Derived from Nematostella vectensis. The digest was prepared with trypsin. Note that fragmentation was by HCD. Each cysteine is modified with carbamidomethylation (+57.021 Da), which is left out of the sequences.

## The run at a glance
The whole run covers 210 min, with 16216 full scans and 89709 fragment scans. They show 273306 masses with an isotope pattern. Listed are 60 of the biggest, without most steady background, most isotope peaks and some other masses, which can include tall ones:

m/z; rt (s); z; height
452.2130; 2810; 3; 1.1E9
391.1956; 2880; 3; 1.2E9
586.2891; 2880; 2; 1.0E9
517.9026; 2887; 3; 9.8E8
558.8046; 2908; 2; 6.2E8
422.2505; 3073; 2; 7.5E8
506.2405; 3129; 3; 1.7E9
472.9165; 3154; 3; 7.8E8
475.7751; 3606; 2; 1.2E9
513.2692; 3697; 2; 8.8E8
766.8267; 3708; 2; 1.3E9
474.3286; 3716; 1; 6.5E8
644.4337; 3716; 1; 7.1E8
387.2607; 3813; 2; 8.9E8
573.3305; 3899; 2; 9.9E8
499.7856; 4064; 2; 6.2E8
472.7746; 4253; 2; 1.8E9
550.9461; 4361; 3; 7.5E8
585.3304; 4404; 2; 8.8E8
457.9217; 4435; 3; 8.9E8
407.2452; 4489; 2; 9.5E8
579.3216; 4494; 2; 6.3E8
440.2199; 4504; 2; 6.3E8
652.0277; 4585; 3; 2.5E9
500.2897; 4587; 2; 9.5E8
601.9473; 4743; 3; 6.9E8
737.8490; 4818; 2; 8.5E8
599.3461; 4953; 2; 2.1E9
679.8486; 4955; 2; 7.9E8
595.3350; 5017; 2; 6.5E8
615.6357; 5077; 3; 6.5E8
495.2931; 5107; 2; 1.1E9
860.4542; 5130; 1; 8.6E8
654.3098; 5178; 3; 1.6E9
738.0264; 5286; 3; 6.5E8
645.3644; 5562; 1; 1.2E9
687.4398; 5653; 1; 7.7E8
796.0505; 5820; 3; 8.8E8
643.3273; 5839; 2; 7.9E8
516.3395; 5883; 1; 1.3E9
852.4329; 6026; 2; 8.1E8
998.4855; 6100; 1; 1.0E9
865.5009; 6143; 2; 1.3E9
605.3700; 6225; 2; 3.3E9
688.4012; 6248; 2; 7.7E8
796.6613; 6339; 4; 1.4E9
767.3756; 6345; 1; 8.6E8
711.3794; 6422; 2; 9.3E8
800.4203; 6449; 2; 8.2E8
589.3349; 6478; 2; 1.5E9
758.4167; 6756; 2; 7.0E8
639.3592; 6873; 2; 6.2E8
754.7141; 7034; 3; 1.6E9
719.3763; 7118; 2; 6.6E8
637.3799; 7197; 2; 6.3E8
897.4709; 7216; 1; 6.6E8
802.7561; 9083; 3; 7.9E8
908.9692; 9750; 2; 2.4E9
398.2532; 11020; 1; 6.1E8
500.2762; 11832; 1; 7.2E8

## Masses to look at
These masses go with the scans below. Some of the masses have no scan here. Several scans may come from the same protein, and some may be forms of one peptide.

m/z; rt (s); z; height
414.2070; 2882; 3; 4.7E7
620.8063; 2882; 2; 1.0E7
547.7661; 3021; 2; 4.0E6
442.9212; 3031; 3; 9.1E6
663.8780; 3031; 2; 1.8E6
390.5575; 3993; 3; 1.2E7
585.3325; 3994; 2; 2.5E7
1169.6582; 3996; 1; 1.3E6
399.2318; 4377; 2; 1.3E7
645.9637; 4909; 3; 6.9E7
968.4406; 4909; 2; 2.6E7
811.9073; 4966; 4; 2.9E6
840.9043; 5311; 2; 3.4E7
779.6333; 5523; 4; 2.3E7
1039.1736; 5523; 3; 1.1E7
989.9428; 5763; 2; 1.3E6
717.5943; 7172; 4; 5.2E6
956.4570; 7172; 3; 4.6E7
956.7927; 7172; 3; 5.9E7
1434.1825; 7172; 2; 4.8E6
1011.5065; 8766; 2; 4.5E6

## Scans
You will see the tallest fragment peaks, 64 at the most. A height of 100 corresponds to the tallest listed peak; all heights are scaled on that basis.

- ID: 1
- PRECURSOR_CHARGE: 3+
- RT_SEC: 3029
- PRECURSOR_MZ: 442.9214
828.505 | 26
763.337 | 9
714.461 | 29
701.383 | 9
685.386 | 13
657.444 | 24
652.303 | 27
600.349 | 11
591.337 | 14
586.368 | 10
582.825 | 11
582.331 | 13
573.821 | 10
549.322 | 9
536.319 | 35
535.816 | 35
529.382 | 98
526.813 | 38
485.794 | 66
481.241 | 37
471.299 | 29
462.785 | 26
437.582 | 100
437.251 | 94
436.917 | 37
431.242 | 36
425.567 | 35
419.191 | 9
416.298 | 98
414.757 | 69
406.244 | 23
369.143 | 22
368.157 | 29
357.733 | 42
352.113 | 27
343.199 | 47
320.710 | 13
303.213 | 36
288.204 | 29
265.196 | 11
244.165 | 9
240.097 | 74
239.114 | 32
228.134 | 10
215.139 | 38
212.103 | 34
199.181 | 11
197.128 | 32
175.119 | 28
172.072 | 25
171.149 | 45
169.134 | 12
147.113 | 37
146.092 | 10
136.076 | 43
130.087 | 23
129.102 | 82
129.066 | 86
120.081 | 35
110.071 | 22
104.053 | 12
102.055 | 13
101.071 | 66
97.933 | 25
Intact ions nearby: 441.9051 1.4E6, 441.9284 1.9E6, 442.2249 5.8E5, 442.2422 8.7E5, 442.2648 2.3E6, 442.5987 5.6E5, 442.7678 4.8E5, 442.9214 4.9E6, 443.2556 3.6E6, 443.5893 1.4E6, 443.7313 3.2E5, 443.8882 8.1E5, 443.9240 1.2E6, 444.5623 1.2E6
Best candidate: QQELNGQILRK
Match probability: 99%
From: Acid phosphatase (NEMVEDRAFT_v1g239170, A7RLP2)
Assigned peaks:
| m/z | ion |
|---|---|
| 147.113 | y1 |
| 303.213 | y2 |
| 416.298 | y3 |
| 529.382 | y4 |
| 265.196 | y4²⁺ |
| 657.444 | y5 |
| 714.461 | y6 |
| 357.733 | y6²⁺ |
| 828.505 | y7 |
| 414.757 | y7²⁺ |
| 471.299 | y8²⁺ |
| 535.816 | y9²⁺ |
| 129.102 | y1-H2O |
| 130.087 | y1-NH3 |
| 320.710 | y5-NH3²⁺ |
| 406.244 | y7-NH3²⁺ |
| 462.785 | y8-NH3²⁺ |
| 526.813 | y9-H2O²⁺ |
| 591.337 | y10-NH3²⁺ |
| 239.114 | b2-H2O |
| 240.097 | b2-NH3 |
| 368.157 | b3-H2O |
| 369.143 | b3-NH3 |
| 481.241 | b4-H2O |
| 652.303 | b6-H2O |
| 101.071 | a1 |
| 436.917 | p-H2O³⁺ |
| 437.251 | p-NH3³⁺ |
| 172.072 | internal NG |
| 228.134 | internal LN |
| 102.055 | E immonium |
| 437.582 | p-NH3³⁺ iso1 |
| 536.319 | y9²⁺ iso1 |

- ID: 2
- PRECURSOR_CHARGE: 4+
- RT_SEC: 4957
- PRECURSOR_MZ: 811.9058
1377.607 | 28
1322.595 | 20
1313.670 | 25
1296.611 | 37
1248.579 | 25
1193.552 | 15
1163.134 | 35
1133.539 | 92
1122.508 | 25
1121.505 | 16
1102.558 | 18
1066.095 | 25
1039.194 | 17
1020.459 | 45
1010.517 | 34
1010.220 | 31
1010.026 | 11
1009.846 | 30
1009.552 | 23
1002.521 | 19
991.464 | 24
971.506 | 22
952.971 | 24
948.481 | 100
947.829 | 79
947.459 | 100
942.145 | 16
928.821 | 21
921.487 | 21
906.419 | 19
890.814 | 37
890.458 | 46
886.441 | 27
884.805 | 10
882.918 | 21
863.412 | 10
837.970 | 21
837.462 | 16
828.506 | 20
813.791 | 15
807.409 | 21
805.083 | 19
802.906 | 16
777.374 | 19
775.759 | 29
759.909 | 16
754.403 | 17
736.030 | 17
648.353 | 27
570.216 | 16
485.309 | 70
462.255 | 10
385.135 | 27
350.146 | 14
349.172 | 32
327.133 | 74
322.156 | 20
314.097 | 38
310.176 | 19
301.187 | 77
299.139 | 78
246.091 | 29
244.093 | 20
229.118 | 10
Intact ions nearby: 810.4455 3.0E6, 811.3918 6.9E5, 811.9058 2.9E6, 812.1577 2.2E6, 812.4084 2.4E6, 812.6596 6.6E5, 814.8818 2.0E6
Best candidate: ESDAGDCAIGHLTLEGYKQQELNGQILRK picked at isotope +1
Match probability: 90%
From: Acid phosphatase (NEMVEDRAFT_v1g239170, A7RLP2)
Assigned peaks:
| m/z | ion |
|---|---|
| 828.506 | y7 |
| 837.970 | y14²⁺ |
| 1009.552 | y17²⁺ |
| 1066.095 | y18²⁺ |
| 1163.134 | y20²⁺ |
| 775.759 | y20³⁺ |
| 928.821 | y24³⁺ |
| 947.829 | y25³⁺ |
| 971.506 | y26³⁺ |
| 1009.846 | y27³⁺ |
| 314.097 | b3-H2O |
| 385.135 | b4-H2O |
| 807.409 | p-NH3⁴⁺ |
| 244.093 | internal DAG |

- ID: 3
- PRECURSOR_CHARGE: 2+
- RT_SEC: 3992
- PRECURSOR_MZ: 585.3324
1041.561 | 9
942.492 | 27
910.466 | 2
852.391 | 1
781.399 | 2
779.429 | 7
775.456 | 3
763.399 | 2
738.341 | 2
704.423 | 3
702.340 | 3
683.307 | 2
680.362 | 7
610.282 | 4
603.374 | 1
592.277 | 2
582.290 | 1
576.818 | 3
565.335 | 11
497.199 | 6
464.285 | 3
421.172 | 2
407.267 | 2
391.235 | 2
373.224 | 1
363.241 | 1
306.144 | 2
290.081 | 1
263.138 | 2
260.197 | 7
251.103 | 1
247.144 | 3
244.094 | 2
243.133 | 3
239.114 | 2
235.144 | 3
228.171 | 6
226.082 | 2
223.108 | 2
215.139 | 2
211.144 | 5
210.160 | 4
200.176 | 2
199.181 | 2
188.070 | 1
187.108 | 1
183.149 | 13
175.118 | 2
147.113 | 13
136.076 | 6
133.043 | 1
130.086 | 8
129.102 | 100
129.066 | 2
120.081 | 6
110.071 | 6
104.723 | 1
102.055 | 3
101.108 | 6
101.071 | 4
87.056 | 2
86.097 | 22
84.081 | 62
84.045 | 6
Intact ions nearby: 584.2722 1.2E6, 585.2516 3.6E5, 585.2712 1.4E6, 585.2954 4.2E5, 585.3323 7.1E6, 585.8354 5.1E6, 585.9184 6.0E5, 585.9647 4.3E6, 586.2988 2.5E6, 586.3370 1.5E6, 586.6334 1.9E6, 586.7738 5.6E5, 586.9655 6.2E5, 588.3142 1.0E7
Best candidate: KVYVDTGFLK
Match probability: 99%
From: Acid phosphatase (NEMVEDRAFT_v1g239170, A7RLP2)
Assigned peaks:
| m/z | ion |
|---|---|
| 147.113 | y1 |
| 260.197 | y2 |
| 407.267 | y3 |
| 464.285 | y4 |
| 565.335 | y5 |
| 680.362 | y6 |
| 779.429 | y7 |
| 942.492 | y8 |
| 1041.561 | y9 |
| 228.171 | b2 |
| 391.235 | b3 |
| 763.399 | b7 |
| 910.466 | b8 |
| 129.102 | y1-H2O |
| 130.086 | y1-NH3 |
| 210.160 | b2-H2O |
| 211.144 | b2-NH3 |
| 373.224 | b3-H2O |
| 101.108 | a1 |
| 200.176 | a2 |
| 363.241 | a3 |
| 576.818 | p-NH3²⁺ |
| 306.144 | internal TGF |
| 421.172 | internal DTGF |
| 84.081 | K-NH3 immonium |
| 86.097 | L/I immonium |
| 120.081 | F immonium |
| 136.076 | Y immonium |

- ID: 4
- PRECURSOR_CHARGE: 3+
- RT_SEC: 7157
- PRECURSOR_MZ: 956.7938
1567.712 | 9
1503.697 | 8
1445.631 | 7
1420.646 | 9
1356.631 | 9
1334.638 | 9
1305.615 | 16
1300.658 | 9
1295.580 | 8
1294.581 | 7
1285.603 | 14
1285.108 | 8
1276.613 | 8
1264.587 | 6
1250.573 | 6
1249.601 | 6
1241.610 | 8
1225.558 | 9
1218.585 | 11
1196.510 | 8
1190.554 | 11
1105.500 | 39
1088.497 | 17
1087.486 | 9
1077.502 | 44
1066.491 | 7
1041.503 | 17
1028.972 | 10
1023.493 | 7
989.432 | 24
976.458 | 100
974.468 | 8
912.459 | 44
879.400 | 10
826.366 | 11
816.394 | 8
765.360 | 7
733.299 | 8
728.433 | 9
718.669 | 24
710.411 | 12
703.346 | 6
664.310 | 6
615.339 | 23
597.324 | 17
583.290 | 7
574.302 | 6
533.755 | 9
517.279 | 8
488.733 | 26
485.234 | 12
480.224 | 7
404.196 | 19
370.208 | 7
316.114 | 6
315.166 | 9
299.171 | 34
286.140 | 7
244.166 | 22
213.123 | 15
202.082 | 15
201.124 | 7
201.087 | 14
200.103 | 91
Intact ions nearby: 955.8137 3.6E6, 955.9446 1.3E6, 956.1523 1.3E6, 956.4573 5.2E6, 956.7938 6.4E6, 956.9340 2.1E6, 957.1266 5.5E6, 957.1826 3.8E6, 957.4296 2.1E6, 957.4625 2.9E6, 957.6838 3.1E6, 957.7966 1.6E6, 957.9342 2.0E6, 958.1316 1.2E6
Best candidate: AQVADINTMDKLFDSIEPNTM[Oxidation]LCPK picked at isotope +1
Match probability: 99%
From: Acid phosphatase (NEMVEDRAFT_v1g239170, A7RLP2)
Assigned peaks:
| m/z | ion |
|---|---|
| 244.166 | y2 |
| 404.196 | y3 |
| 517.279 | y4 |
| 664.310 | y5 |
| 765.360 | y6 |
| 879.400 | y7 |
| 976.458 | y8 |
| 488.733 | y8²⁺ |
| 1105.500 | y9 |
| 1218.585 | y10 |
| 1305.615 | y11 |
| 1420.646 | y12 |
| 1567.712 | y13 |
| 1285.108 | y22²⁺ |
| 1334.638 | y23²⁺ |
| 200.103 | b2 |
| 299.171 | b3 |
| 370.208 | b4 |
| 485.234 | b5 |
| 1300.658 | b12 |
| 912.459 | y8-CH4SO |
| 480.224 | y8-NH3²⁺ |
| 1041.503 | y9-CH4SO |
| 1087.486 | y9-H2O |
| 816.394 | b15-H2O²⁺ |
| 201.124 | internal SI |
| 286.140 | internal VAD |
| 733.299 | internal PNTM[Oxidation]LC |
| 1088.497 | y9-H2O iso1 |
| 1285.603 | y22²⁺ iso1 |

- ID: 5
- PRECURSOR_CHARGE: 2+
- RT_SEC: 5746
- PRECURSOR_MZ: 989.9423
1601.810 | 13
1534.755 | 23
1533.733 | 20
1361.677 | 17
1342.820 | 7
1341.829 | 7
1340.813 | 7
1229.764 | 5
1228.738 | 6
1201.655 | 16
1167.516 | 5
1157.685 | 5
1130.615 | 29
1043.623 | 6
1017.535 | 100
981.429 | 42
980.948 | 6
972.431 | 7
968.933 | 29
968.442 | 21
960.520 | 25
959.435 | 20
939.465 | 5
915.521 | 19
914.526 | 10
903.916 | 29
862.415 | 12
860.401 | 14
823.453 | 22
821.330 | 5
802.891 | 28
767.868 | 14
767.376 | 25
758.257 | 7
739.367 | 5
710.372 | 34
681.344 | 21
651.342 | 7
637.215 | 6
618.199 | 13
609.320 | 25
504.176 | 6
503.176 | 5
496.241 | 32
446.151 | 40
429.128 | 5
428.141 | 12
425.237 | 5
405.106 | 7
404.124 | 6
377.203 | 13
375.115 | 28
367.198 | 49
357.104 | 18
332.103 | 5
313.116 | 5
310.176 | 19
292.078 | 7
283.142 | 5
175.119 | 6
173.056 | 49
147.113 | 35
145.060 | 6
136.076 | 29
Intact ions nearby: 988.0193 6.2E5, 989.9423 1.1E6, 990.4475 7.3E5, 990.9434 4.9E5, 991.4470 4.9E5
Best candidate: [Carbamyl]-ESDAGDCAIGHLTLEGYK
Match probability: 90%
From: Acid phosphatase (NEMVEDRAFT_v1g239170, A7RLP2)
Assigned peaks:
| m/z | ion |
|---|---|
| 147.113 | y1 |
| 310.176 | y2 |
| 367.198 | y3 |
| 496.241 | y4 |
| 609.320 | y5 |
| 710.372 | y6 |
| 823.453 | y7 |
| 960.520 | y8 |
| 1017.535 | y9 |
| 1130.615 | y10 |
| 1201.655 | y11 |
| 1361.677 | y12 |
| 681.344 | y12²⁺ |
| 1533.733 | y14 |
| 767.376 | y14²⁺ |
| 802.891 | y15²⁺ |
| 860.401 | y16²⁺ |
| 903.916 | y17²⁺ |
| 173.056 | b1 |
| 375.115 | b3 |
| 446.151 | b4 |
| 503.176 | b5 |
| 618.199 | b6 |
| 357.104 | b3-H2O |
| 428.141 | b4-H2O |
| 145.060 | a1 |
| 980.948 | p-H2O²⁺ |
| 981.429 | p-NH3²⁺ |
| 404.124 | internal AGDC |
| 136.076 | Y immonium |

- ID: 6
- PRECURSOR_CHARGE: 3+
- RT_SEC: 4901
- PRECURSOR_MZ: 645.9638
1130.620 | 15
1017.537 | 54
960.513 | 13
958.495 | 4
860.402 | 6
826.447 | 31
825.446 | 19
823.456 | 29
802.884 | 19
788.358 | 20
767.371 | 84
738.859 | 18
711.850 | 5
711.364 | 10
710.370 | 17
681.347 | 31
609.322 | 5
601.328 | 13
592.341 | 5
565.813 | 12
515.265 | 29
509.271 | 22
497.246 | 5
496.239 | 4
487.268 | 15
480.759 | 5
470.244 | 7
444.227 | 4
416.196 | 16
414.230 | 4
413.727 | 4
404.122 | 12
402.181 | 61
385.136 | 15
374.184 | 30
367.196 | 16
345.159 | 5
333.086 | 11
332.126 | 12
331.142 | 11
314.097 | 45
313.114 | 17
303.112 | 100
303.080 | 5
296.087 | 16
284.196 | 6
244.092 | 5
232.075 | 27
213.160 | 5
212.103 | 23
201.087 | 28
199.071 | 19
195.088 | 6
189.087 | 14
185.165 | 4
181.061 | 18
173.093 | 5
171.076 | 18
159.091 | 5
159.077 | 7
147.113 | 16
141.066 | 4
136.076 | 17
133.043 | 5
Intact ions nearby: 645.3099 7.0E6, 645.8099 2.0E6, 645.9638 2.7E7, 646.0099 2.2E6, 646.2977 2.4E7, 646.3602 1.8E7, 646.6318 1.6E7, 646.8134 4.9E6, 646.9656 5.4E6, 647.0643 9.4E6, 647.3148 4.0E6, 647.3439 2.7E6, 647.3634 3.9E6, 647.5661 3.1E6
Against scan 5, the neutral mass is about 43.00 Da lighter. Shared peaks include scan 5's y7, y8, y9, y10, y12²⁺, y14²⁺, y15²⁺ and y16²⁺.
Best candidate: ESDAGDCAIGHLTLEGYK
Match probability: 99%
From: Acid phosphatase (NEMVEDRAFT_v1g239170, A7RLP2)
Assigned peaks:
| m/z | ion |
|---|---|
| 147.113 | y1 |
| 367.196 | y3 |
| 496.239 | y4 |
| 609.322 | y5 |
| 710.370 | y6 |
| 823.456 | y7 |
| 960.513 | y8 |
| 480.759 | y8²⁺ |
| 1017.537 | y9 |
| 509.271 | y9²⁺ |
| 1130.620 | y10 |
| 565.813 | y10²⁺ |
| 601.328 | y11²⁺ |
| 681.347 | y12²⁺ |
| 738.859 | y13²⁺ |
| 767.371 | y14²⁺ |
| 802.884 | y15²⁺ |
| 860.402 | y16²⁺ |
| 199.071 | b2-H2O |
| 314.097 | b3-H2O |
| 385.136 | b4-H2O |
| 189.087 | a2 |
| 195.088 | internal GH |
| 232.075 | internal CA |
| 244.092 | internal DAG |
| 333.086 | internal GDC |
| 345.159 | internal CAI |
| 402.181 | internal CAIG |
| 404.122 | internal AGDC |
| 133.043 | C(cam) immonium |
| 136.076 | Y immonium |

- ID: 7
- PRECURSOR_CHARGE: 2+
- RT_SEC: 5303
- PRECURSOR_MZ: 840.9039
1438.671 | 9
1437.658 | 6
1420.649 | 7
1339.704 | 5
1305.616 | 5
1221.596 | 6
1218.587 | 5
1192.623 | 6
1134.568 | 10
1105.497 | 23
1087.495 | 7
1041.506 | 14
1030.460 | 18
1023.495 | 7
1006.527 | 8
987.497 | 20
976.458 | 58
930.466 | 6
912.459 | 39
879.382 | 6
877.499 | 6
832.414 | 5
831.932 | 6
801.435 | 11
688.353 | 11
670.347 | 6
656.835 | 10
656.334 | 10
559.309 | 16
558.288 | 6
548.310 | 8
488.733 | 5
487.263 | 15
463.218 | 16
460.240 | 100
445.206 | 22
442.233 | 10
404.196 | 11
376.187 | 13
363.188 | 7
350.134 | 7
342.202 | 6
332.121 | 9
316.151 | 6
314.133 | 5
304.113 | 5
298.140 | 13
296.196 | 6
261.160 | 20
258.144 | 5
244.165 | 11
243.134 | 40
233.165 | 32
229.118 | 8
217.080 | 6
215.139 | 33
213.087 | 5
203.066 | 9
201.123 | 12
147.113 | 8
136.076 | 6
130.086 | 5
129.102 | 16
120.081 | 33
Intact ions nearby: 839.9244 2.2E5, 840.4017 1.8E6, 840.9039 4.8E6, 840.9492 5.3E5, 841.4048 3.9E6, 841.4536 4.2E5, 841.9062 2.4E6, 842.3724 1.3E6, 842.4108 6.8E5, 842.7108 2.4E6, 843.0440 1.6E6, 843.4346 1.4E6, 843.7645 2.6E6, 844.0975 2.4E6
Best candidate: LFDSIEPNTM[Oxidation]LCPK
Match probability: 99%
From: Acid phosphatase (NEMVEDRAFT_v1g239170, A7RLP2)
Assigned peaks:
| m/z | ion |
|---|---|
| 147.113 | y1 |
| 244.165 | y2 |
| 404.196 | y3 |
| 976.458 | y8 |
| 488.733 | y8²⁺ |
| 1105.497 | y9 |
| 1218.587 | y10 |
| 1305.616 | y11 |
| 1420.649 | y12 |
| 261.160 | b2 |
| 376.187 | b3 |
| 463.218 | b4 |
| 129.102 | y1-H2O |
| 130.086 | y1-NH3 |
| 912.459 | y8-CH4SO |
| 1041.506 | y9-CH4SO |
| 1087.495 | y9-H2O |
| 445.206 | b4-H2O |
| 558.288 | b5-H2O |
| 233.165 | a2 |
| 298.140 | internal DSI-H2O |
| 316.151 | internal DSI |
| 332.121 | internal FDS-H2O |
| 350.134 | internal FDS |
| 120.081 | F immonium |

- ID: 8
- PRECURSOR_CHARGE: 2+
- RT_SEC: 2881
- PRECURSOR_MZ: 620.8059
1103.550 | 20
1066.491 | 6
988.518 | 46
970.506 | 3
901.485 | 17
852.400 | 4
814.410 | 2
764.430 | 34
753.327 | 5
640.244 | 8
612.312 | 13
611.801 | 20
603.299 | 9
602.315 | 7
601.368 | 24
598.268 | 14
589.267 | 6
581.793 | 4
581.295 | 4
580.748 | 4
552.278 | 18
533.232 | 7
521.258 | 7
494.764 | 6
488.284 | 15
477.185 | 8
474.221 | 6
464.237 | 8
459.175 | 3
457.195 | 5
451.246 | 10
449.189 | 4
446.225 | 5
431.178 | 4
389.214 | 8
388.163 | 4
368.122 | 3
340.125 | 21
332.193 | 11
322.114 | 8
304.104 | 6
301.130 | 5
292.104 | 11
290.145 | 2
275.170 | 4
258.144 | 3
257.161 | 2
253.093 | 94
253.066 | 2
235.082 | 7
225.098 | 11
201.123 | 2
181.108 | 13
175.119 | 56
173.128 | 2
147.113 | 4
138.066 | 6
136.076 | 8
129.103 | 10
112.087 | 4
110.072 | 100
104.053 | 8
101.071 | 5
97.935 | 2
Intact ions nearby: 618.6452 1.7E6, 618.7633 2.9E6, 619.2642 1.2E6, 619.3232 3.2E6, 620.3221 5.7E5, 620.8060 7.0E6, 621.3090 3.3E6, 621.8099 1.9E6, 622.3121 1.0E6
Best candidate: HDSHYIVVDR
Match probability: 99%
From: Acid phosphatase (NEMVEDRAFT_v1g239170, A7RLP2)
Assigned peaks:
| m/z | ion |
|---|---|
| 175.119 | y1 |
| 290.145 | y2 |
| 389.214 | y3 |
| 488.284 | y4 |
| 601.368 | y5 |
| 764.430 | y6 |
| 901.485 | y7 |
| 451.246 | y7²⁺ |
| 988.518 | y8 |
| 494.764 | y8²⁺ |
| 1103.550 | y9 |
| 552.278 | y9²⁺ |
| 253.093 | b2 |
| 340.125 | b3 |
| 477.185 | b4 |
| 640.244 | b5 |
| 753.327 | b6 |
| 852.400 | b7 |
| 1066.491 | b9 |
| 970.506 | y8-H2O |
| 235.082 | b2-H2O |
| 322.114 | b3-H2O |
| 459.175 | b4-H2O |
| 225.098 | a2 |
| 449.189 | a4 |
| 611.801 | p-H2O²⁺ |
| 301.130 | internal HY |
| 388.163 | internal SHY |
| 110.072 | H immonium |
| 112.087 | R-NH3 immonium |
| 136.076 | Y immonium |

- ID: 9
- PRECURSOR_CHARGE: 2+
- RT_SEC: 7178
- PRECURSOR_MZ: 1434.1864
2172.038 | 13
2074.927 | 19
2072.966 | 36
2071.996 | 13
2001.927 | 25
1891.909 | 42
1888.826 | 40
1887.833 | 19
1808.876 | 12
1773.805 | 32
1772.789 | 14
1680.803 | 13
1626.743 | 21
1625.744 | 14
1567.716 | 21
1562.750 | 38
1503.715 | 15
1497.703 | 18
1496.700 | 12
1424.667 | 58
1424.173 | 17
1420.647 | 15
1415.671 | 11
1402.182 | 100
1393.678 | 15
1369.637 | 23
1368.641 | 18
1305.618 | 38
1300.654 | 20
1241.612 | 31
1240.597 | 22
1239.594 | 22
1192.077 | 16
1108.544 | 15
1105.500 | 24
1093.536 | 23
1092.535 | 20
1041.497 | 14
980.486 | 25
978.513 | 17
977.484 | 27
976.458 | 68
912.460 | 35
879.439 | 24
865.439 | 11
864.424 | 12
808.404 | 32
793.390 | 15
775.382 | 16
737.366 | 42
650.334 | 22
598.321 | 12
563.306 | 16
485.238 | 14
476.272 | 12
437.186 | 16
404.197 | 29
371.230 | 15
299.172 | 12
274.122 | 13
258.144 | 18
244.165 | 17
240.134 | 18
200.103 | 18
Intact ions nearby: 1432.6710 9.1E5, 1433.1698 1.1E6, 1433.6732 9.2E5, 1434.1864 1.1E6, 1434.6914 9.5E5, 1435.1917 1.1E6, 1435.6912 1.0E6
Relative to scan 7, this peptide measures about 1186.56 Da heavier. The peaks in common include that scan's y2, y3, y8, y9, y11 and y12. Moved by the same mass: that scan's b3 to 1562.750 (b14 here).
Best candidate: AQVADINTMDKLFDSIEPNTM[Oxidation]LCPK
Match probability: 99%
From: Acid phosphatase (NEMVEDRAFT_v1g239170, A7RLP2)
Assigned peaks:
| m/z | ion |
|---|---|
| 244.165 | y2 |
| 404.197 | y3 |
| 976.458 | y8 |
| 1105.500 | y9 |
| 1305.618 | y11 |
| 1420.647 | y12 |
| 1567.716 | y13 |
| 1680.803 | y14 |
| 1808.876 | y15 |
| 1192.077 | y20²⁺ |
| 200.103 | b2 |
| 299.172 | b3 |
| 485.238 | b5 |
| 598.321 | b6 |
| 1300.654 | b12 |
| 1562.750 | b14 |
| 1891.909 | b17 |
| 912.460 | y8-CH4SO |
| 1041.497 | y9-CH4SO |
| 1241.612 | y11-CH4SO |
| 1503.715 | y13-CH4SO |
| 1093.536 | b20-H2O²⁺ |
| 1402.182 | p-CH4SO²⁺ |

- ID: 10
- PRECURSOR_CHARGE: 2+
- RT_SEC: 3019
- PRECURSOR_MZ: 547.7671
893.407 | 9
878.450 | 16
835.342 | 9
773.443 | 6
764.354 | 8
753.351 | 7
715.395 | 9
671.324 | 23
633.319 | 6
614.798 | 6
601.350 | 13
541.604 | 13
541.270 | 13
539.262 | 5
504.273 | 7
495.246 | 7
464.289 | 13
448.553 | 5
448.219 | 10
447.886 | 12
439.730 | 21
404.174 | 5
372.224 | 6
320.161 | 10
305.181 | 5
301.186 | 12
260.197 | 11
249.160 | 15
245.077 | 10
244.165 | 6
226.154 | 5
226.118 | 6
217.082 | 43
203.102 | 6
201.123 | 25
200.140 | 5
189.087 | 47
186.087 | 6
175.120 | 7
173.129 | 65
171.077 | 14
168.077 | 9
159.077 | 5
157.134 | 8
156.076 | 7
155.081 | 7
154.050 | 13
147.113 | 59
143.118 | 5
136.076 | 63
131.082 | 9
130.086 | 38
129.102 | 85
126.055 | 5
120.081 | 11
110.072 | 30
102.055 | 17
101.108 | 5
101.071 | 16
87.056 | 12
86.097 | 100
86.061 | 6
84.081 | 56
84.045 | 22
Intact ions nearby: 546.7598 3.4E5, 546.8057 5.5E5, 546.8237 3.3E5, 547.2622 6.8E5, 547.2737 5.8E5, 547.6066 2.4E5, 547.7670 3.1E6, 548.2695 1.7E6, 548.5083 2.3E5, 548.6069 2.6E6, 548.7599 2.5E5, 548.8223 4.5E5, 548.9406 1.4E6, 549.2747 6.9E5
Best candidate: SEYNHGFLK
Match probability: 99%
From: Acid phosphatase (NEMVEDRAFT_v1g239170, A7RLP2)
Assigned peaks:
| m/z | ion |
|---|---|
| 147.113 | y1 |
| 260.197 | y2 |
| 464.289 | y4 |
| 601.350 | y5 |
| 715.395 | y6 |
| 878.450 | y7 |
| 439.730 | y7²⁺ |
| 217.082 | b2 |
| 835.342 | b7 |
| 129.102 | y1-H2O |
| 130.086 | y1-NH3 |
| 495.246 | y8-H2O²⁺ |
| 189.087 | a2 |
| 539.262 | p-NH3²⁺ |
| 84.045 | E-H2O immonium |
| 84.081 | K-NH3 immonium |
| 86.097 | L/I immonium |
| 87.056 | N immonium |
| 101.108 | K immonium |
| 102.055 | E immonium |
| 110.072 | H immonium |
| 120.081 | F immonium |
| 136.076 | Y immonium |

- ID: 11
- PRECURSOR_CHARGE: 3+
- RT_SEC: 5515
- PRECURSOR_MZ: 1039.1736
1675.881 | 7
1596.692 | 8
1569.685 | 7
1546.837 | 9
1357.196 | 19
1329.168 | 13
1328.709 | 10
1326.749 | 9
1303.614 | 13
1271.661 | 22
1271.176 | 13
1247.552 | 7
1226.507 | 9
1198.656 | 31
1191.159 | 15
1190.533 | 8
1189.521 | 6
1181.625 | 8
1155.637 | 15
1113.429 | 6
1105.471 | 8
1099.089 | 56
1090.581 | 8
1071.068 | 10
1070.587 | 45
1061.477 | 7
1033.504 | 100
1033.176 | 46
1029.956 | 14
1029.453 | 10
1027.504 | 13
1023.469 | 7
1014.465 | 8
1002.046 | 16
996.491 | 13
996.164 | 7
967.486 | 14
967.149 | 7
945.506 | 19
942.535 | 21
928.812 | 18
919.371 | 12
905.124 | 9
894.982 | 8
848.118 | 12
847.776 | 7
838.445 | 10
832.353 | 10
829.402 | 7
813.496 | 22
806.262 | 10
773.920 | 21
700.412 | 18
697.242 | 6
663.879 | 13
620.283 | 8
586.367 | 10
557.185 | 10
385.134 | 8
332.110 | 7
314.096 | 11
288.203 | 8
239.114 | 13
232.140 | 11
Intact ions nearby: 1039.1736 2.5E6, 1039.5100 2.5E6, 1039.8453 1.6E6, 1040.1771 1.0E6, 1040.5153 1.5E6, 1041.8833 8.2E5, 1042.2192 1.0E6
Against scan 6, this peptide measures about 1179.63 Da heavier. Moved by the same mass, divided by the ion's charge: that scan's y1 to 1326.749 (y11 here), y3 to 1546.837 (y13 here), y4 to 1675.881 (y14 here), y9²⁺ to 1099.089 (y19²⁺ here), y10²⁺ to 1155.637 (y20²⁺ here).
Best candidate: ESDAGDCAIGHLTLEGYKQQELNGQILR
Match probability: 99%
From: Acid phosphatase (NEMVEDRAFT_v1g239170, A7RLP2)
Assigned peaks:
| m/z | ion |
|---|---|
| 288.203 | y2 |
| 586.367 | y5 |
| 700.412 | y6 |
| 813.496 | y7 |
| 942.535 | y8 |
| 1070.587 | y9 |
| 1198.656 | y10 |
| 1326.749 | y11 |
| 663.879 | y11²⁺ |
| 1546.837 | y13 |
| 773.920 | y13²⁺ |
| 1675.881 | y14 |
| 838.445 | y14²⁺ |
| 894.982 | y15²⁺ |
| 945.506 | y16²⁺ |
| 1002.046 | y17²⁺ |
| 1099.089 | y19²⁺ |
| 1155.637 | y20²⁺ |
| 1191.159 | y21²⁺ |
| 1271.176 | y22²⁺ |
| 1357.196 | y24²⁺ |
| 928.812 | y25³⁺ |
| 967.149 | y26³⁺ |
| 996.164 | y27³⁺ |
| 332.110 | b3 |
| 806.262 | b8 |
| 1113.429 | b11 |
| 1226.507 | b12 |
| 1569.685 | b15 |
| 1023.469 | b19²⁺ |
| 1181.625 | y10-NH3 |
| 1090.581 | y19-NH3²⁺ |
| 314.096 | b3-H2O |
| 385.134 | b4-H2O |
| 557.185 | b6-H2O |
| 1014.465 | b19-H2O²⁺ |
| 1033.176 | p-H2O³⁺ |
| 1033.504 | p-NH3³⁺ |
| 967.486 | y26³⁺ iso1 |
| 996.491 | y27³⁺ iso1 |

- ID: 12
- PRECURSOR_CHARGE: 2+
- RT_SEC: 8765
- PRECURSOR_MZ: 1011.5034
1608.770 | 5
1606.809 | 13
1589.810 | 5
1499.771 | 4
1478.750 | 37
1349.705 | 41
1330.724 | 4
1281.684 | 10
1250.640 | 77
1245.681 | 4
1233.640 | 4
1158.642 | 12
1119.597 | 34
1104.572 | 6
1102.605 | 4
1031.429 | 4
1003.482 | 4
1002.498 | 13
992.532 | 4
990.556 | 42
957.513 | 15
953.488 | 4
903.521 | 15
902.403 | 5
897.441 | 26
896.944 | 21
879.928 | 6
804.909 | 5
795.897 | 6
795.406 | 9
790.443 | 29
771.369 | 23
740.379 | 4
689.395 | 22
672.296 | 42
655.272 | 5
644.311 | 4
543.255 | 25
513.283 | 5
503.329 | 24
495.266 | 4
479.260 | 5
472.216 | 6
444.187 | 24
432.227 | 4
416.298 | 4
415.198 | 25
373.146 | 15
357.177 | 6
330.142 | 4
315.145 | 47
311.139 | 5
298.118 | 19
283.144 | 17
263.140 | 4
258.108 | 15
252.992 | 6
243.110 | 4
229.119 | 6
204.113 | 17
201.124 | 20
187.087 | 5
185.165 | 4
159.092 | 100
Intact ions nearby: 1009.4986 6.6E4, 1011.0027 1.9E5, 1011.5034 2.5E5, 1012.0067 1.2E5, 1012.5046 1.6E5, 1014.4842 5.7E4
Best candidate: DIWQEVMESLTGESLRK picked at isotope +1
Match probability: 99%
From: Acid phosphatase (NEMVEDRAFT_v1g239170, A7RLP2)
Assigned peaks:
| m/z | ion |
|---|---|
| 416.298 | y3 |
| 503.329 | y4 |
| 689.395 | y6 |
| 790.443 | y7 |
| 903.521 | y8 |
| 990.556 | y9 |
| 1119.597 | y10 |
| 1250.640 | y11 |
| 1349.705 | y12 |
| 1478.750 | y13 |
| 1606.809 | y14 |
| 896.944 | y15²⁺ |
| 953.488 | y16²⁺ |
| 229.119 | b2 |
| 415.198 | b3 |
| 543.255 | b4 |
| 672.296 | b5 |
| 771.369 | b6 |
| 902.403 | b7 |
| 795.406 | y14-NH3²⁺ |
| 655.272 | b5-NH3 |
| 201.124 | a2 |
| 1002.498 | p-NH3²⁺ |
| 258.108 | internal QE |
| 315.145 | internal WQ |
| 357.177 | internal QEV |
| 444.187 | internal WQE |
| 159.092 | W immonium |
| 897.441 | y15²⁺ iso1 |

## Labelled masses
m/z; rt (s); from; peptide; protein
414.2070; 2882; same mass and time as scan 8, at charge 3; HDSHYIVVDR; Acid phosphatase (A7RLP2)
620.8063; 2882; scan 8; HDSHYIVVDR; Acid phosphatase (A7RLP2)
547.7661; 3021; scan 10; SEYNHGFLK; Acid phosphatase (A7RLP2)
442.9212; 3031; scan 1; QQELNGQILRK; Acid phosphatase (A7RLP2)
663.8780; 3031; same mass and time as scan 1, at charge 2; QQELNGQILRK; Acid phosphatase (A7RLP2)
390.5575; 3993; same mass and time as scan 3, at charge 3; KVYVDTGFLK; Acid phosphatase (A7RLP2)
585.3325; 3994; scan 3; KVYVDTGFLK; Acid phosphatase (A7RLP2)
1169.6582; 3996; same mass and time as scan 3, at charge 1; KVYVDTGFLK; Acid phosphatase (A7RLP2)
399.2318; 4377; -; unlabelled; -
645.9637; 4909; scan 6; ESDAGDCAIGHLTLEGYK; Acid phosphatase (A7RLP2)
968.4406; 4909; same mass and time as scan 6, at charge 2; ESDAGDCAIGHLTLEGYK; Acid phosphatase (A7RLP2)
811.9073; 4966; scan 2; ESDAGDCAIGHLTLEGYKQQELNGQILRK picked at isotope +1; Acid phosphatase (A7RLP2)
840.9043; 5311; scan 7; LFDSIEPNTM[Oxidation]LCPK; Acid phosphatase (A7RLP2)
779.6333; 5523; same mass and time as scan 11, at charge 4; ESDAGDCAIGHLTLEGYKQQELNGQILR; Acid phosphatase (A7RLP2)
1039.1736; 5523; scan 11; ESDAGDCAIGHLTLEGYKQQELNGQILR; Acid phosphatase (A7RLP2)
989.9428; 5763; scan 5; [Carbamyl]-ESDAGDCAIGHLTLEGYK; Acid phosphatase (A7RLP2)
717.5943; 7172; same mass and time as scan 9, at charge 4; AQVADINTMDKLFDSIEPNTM[Oxidation]LCPK; Acid phosphatase (A7RLP2)
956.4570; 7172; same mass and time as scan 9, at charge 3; AQVADINTMDKLFDSIEPNTM[Oxidation]LCPK; Acid phosphatase (A7RLP2)
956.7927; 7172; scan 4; AQVADINTMDKLFDSIEPNTM[Oxidation]LCPK picked at isotope +1; Acid phosphatase (A7RLP2)
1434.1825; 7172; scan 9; AQVADINTMDKLFDSIEPNTM[Oxidation]LCPK; Acid phosphatase (A7RLP2)
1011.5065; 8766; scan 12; DIWQEVMESLTGESLRK picked at isotope +1; Acid phosphatase (A7RLP2)

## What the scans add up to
- Scans 1, 2, 3, 4, 5, 6, 7, 8, 9, 10, 11 and 12: 10 peptides of Acid phosphatase (NEMVEDRAFT_v1g239170, A7RLP2). These scans cover residues 87-96, 107-144, 184-208, 210-218 and 331-347 of its 460 residues.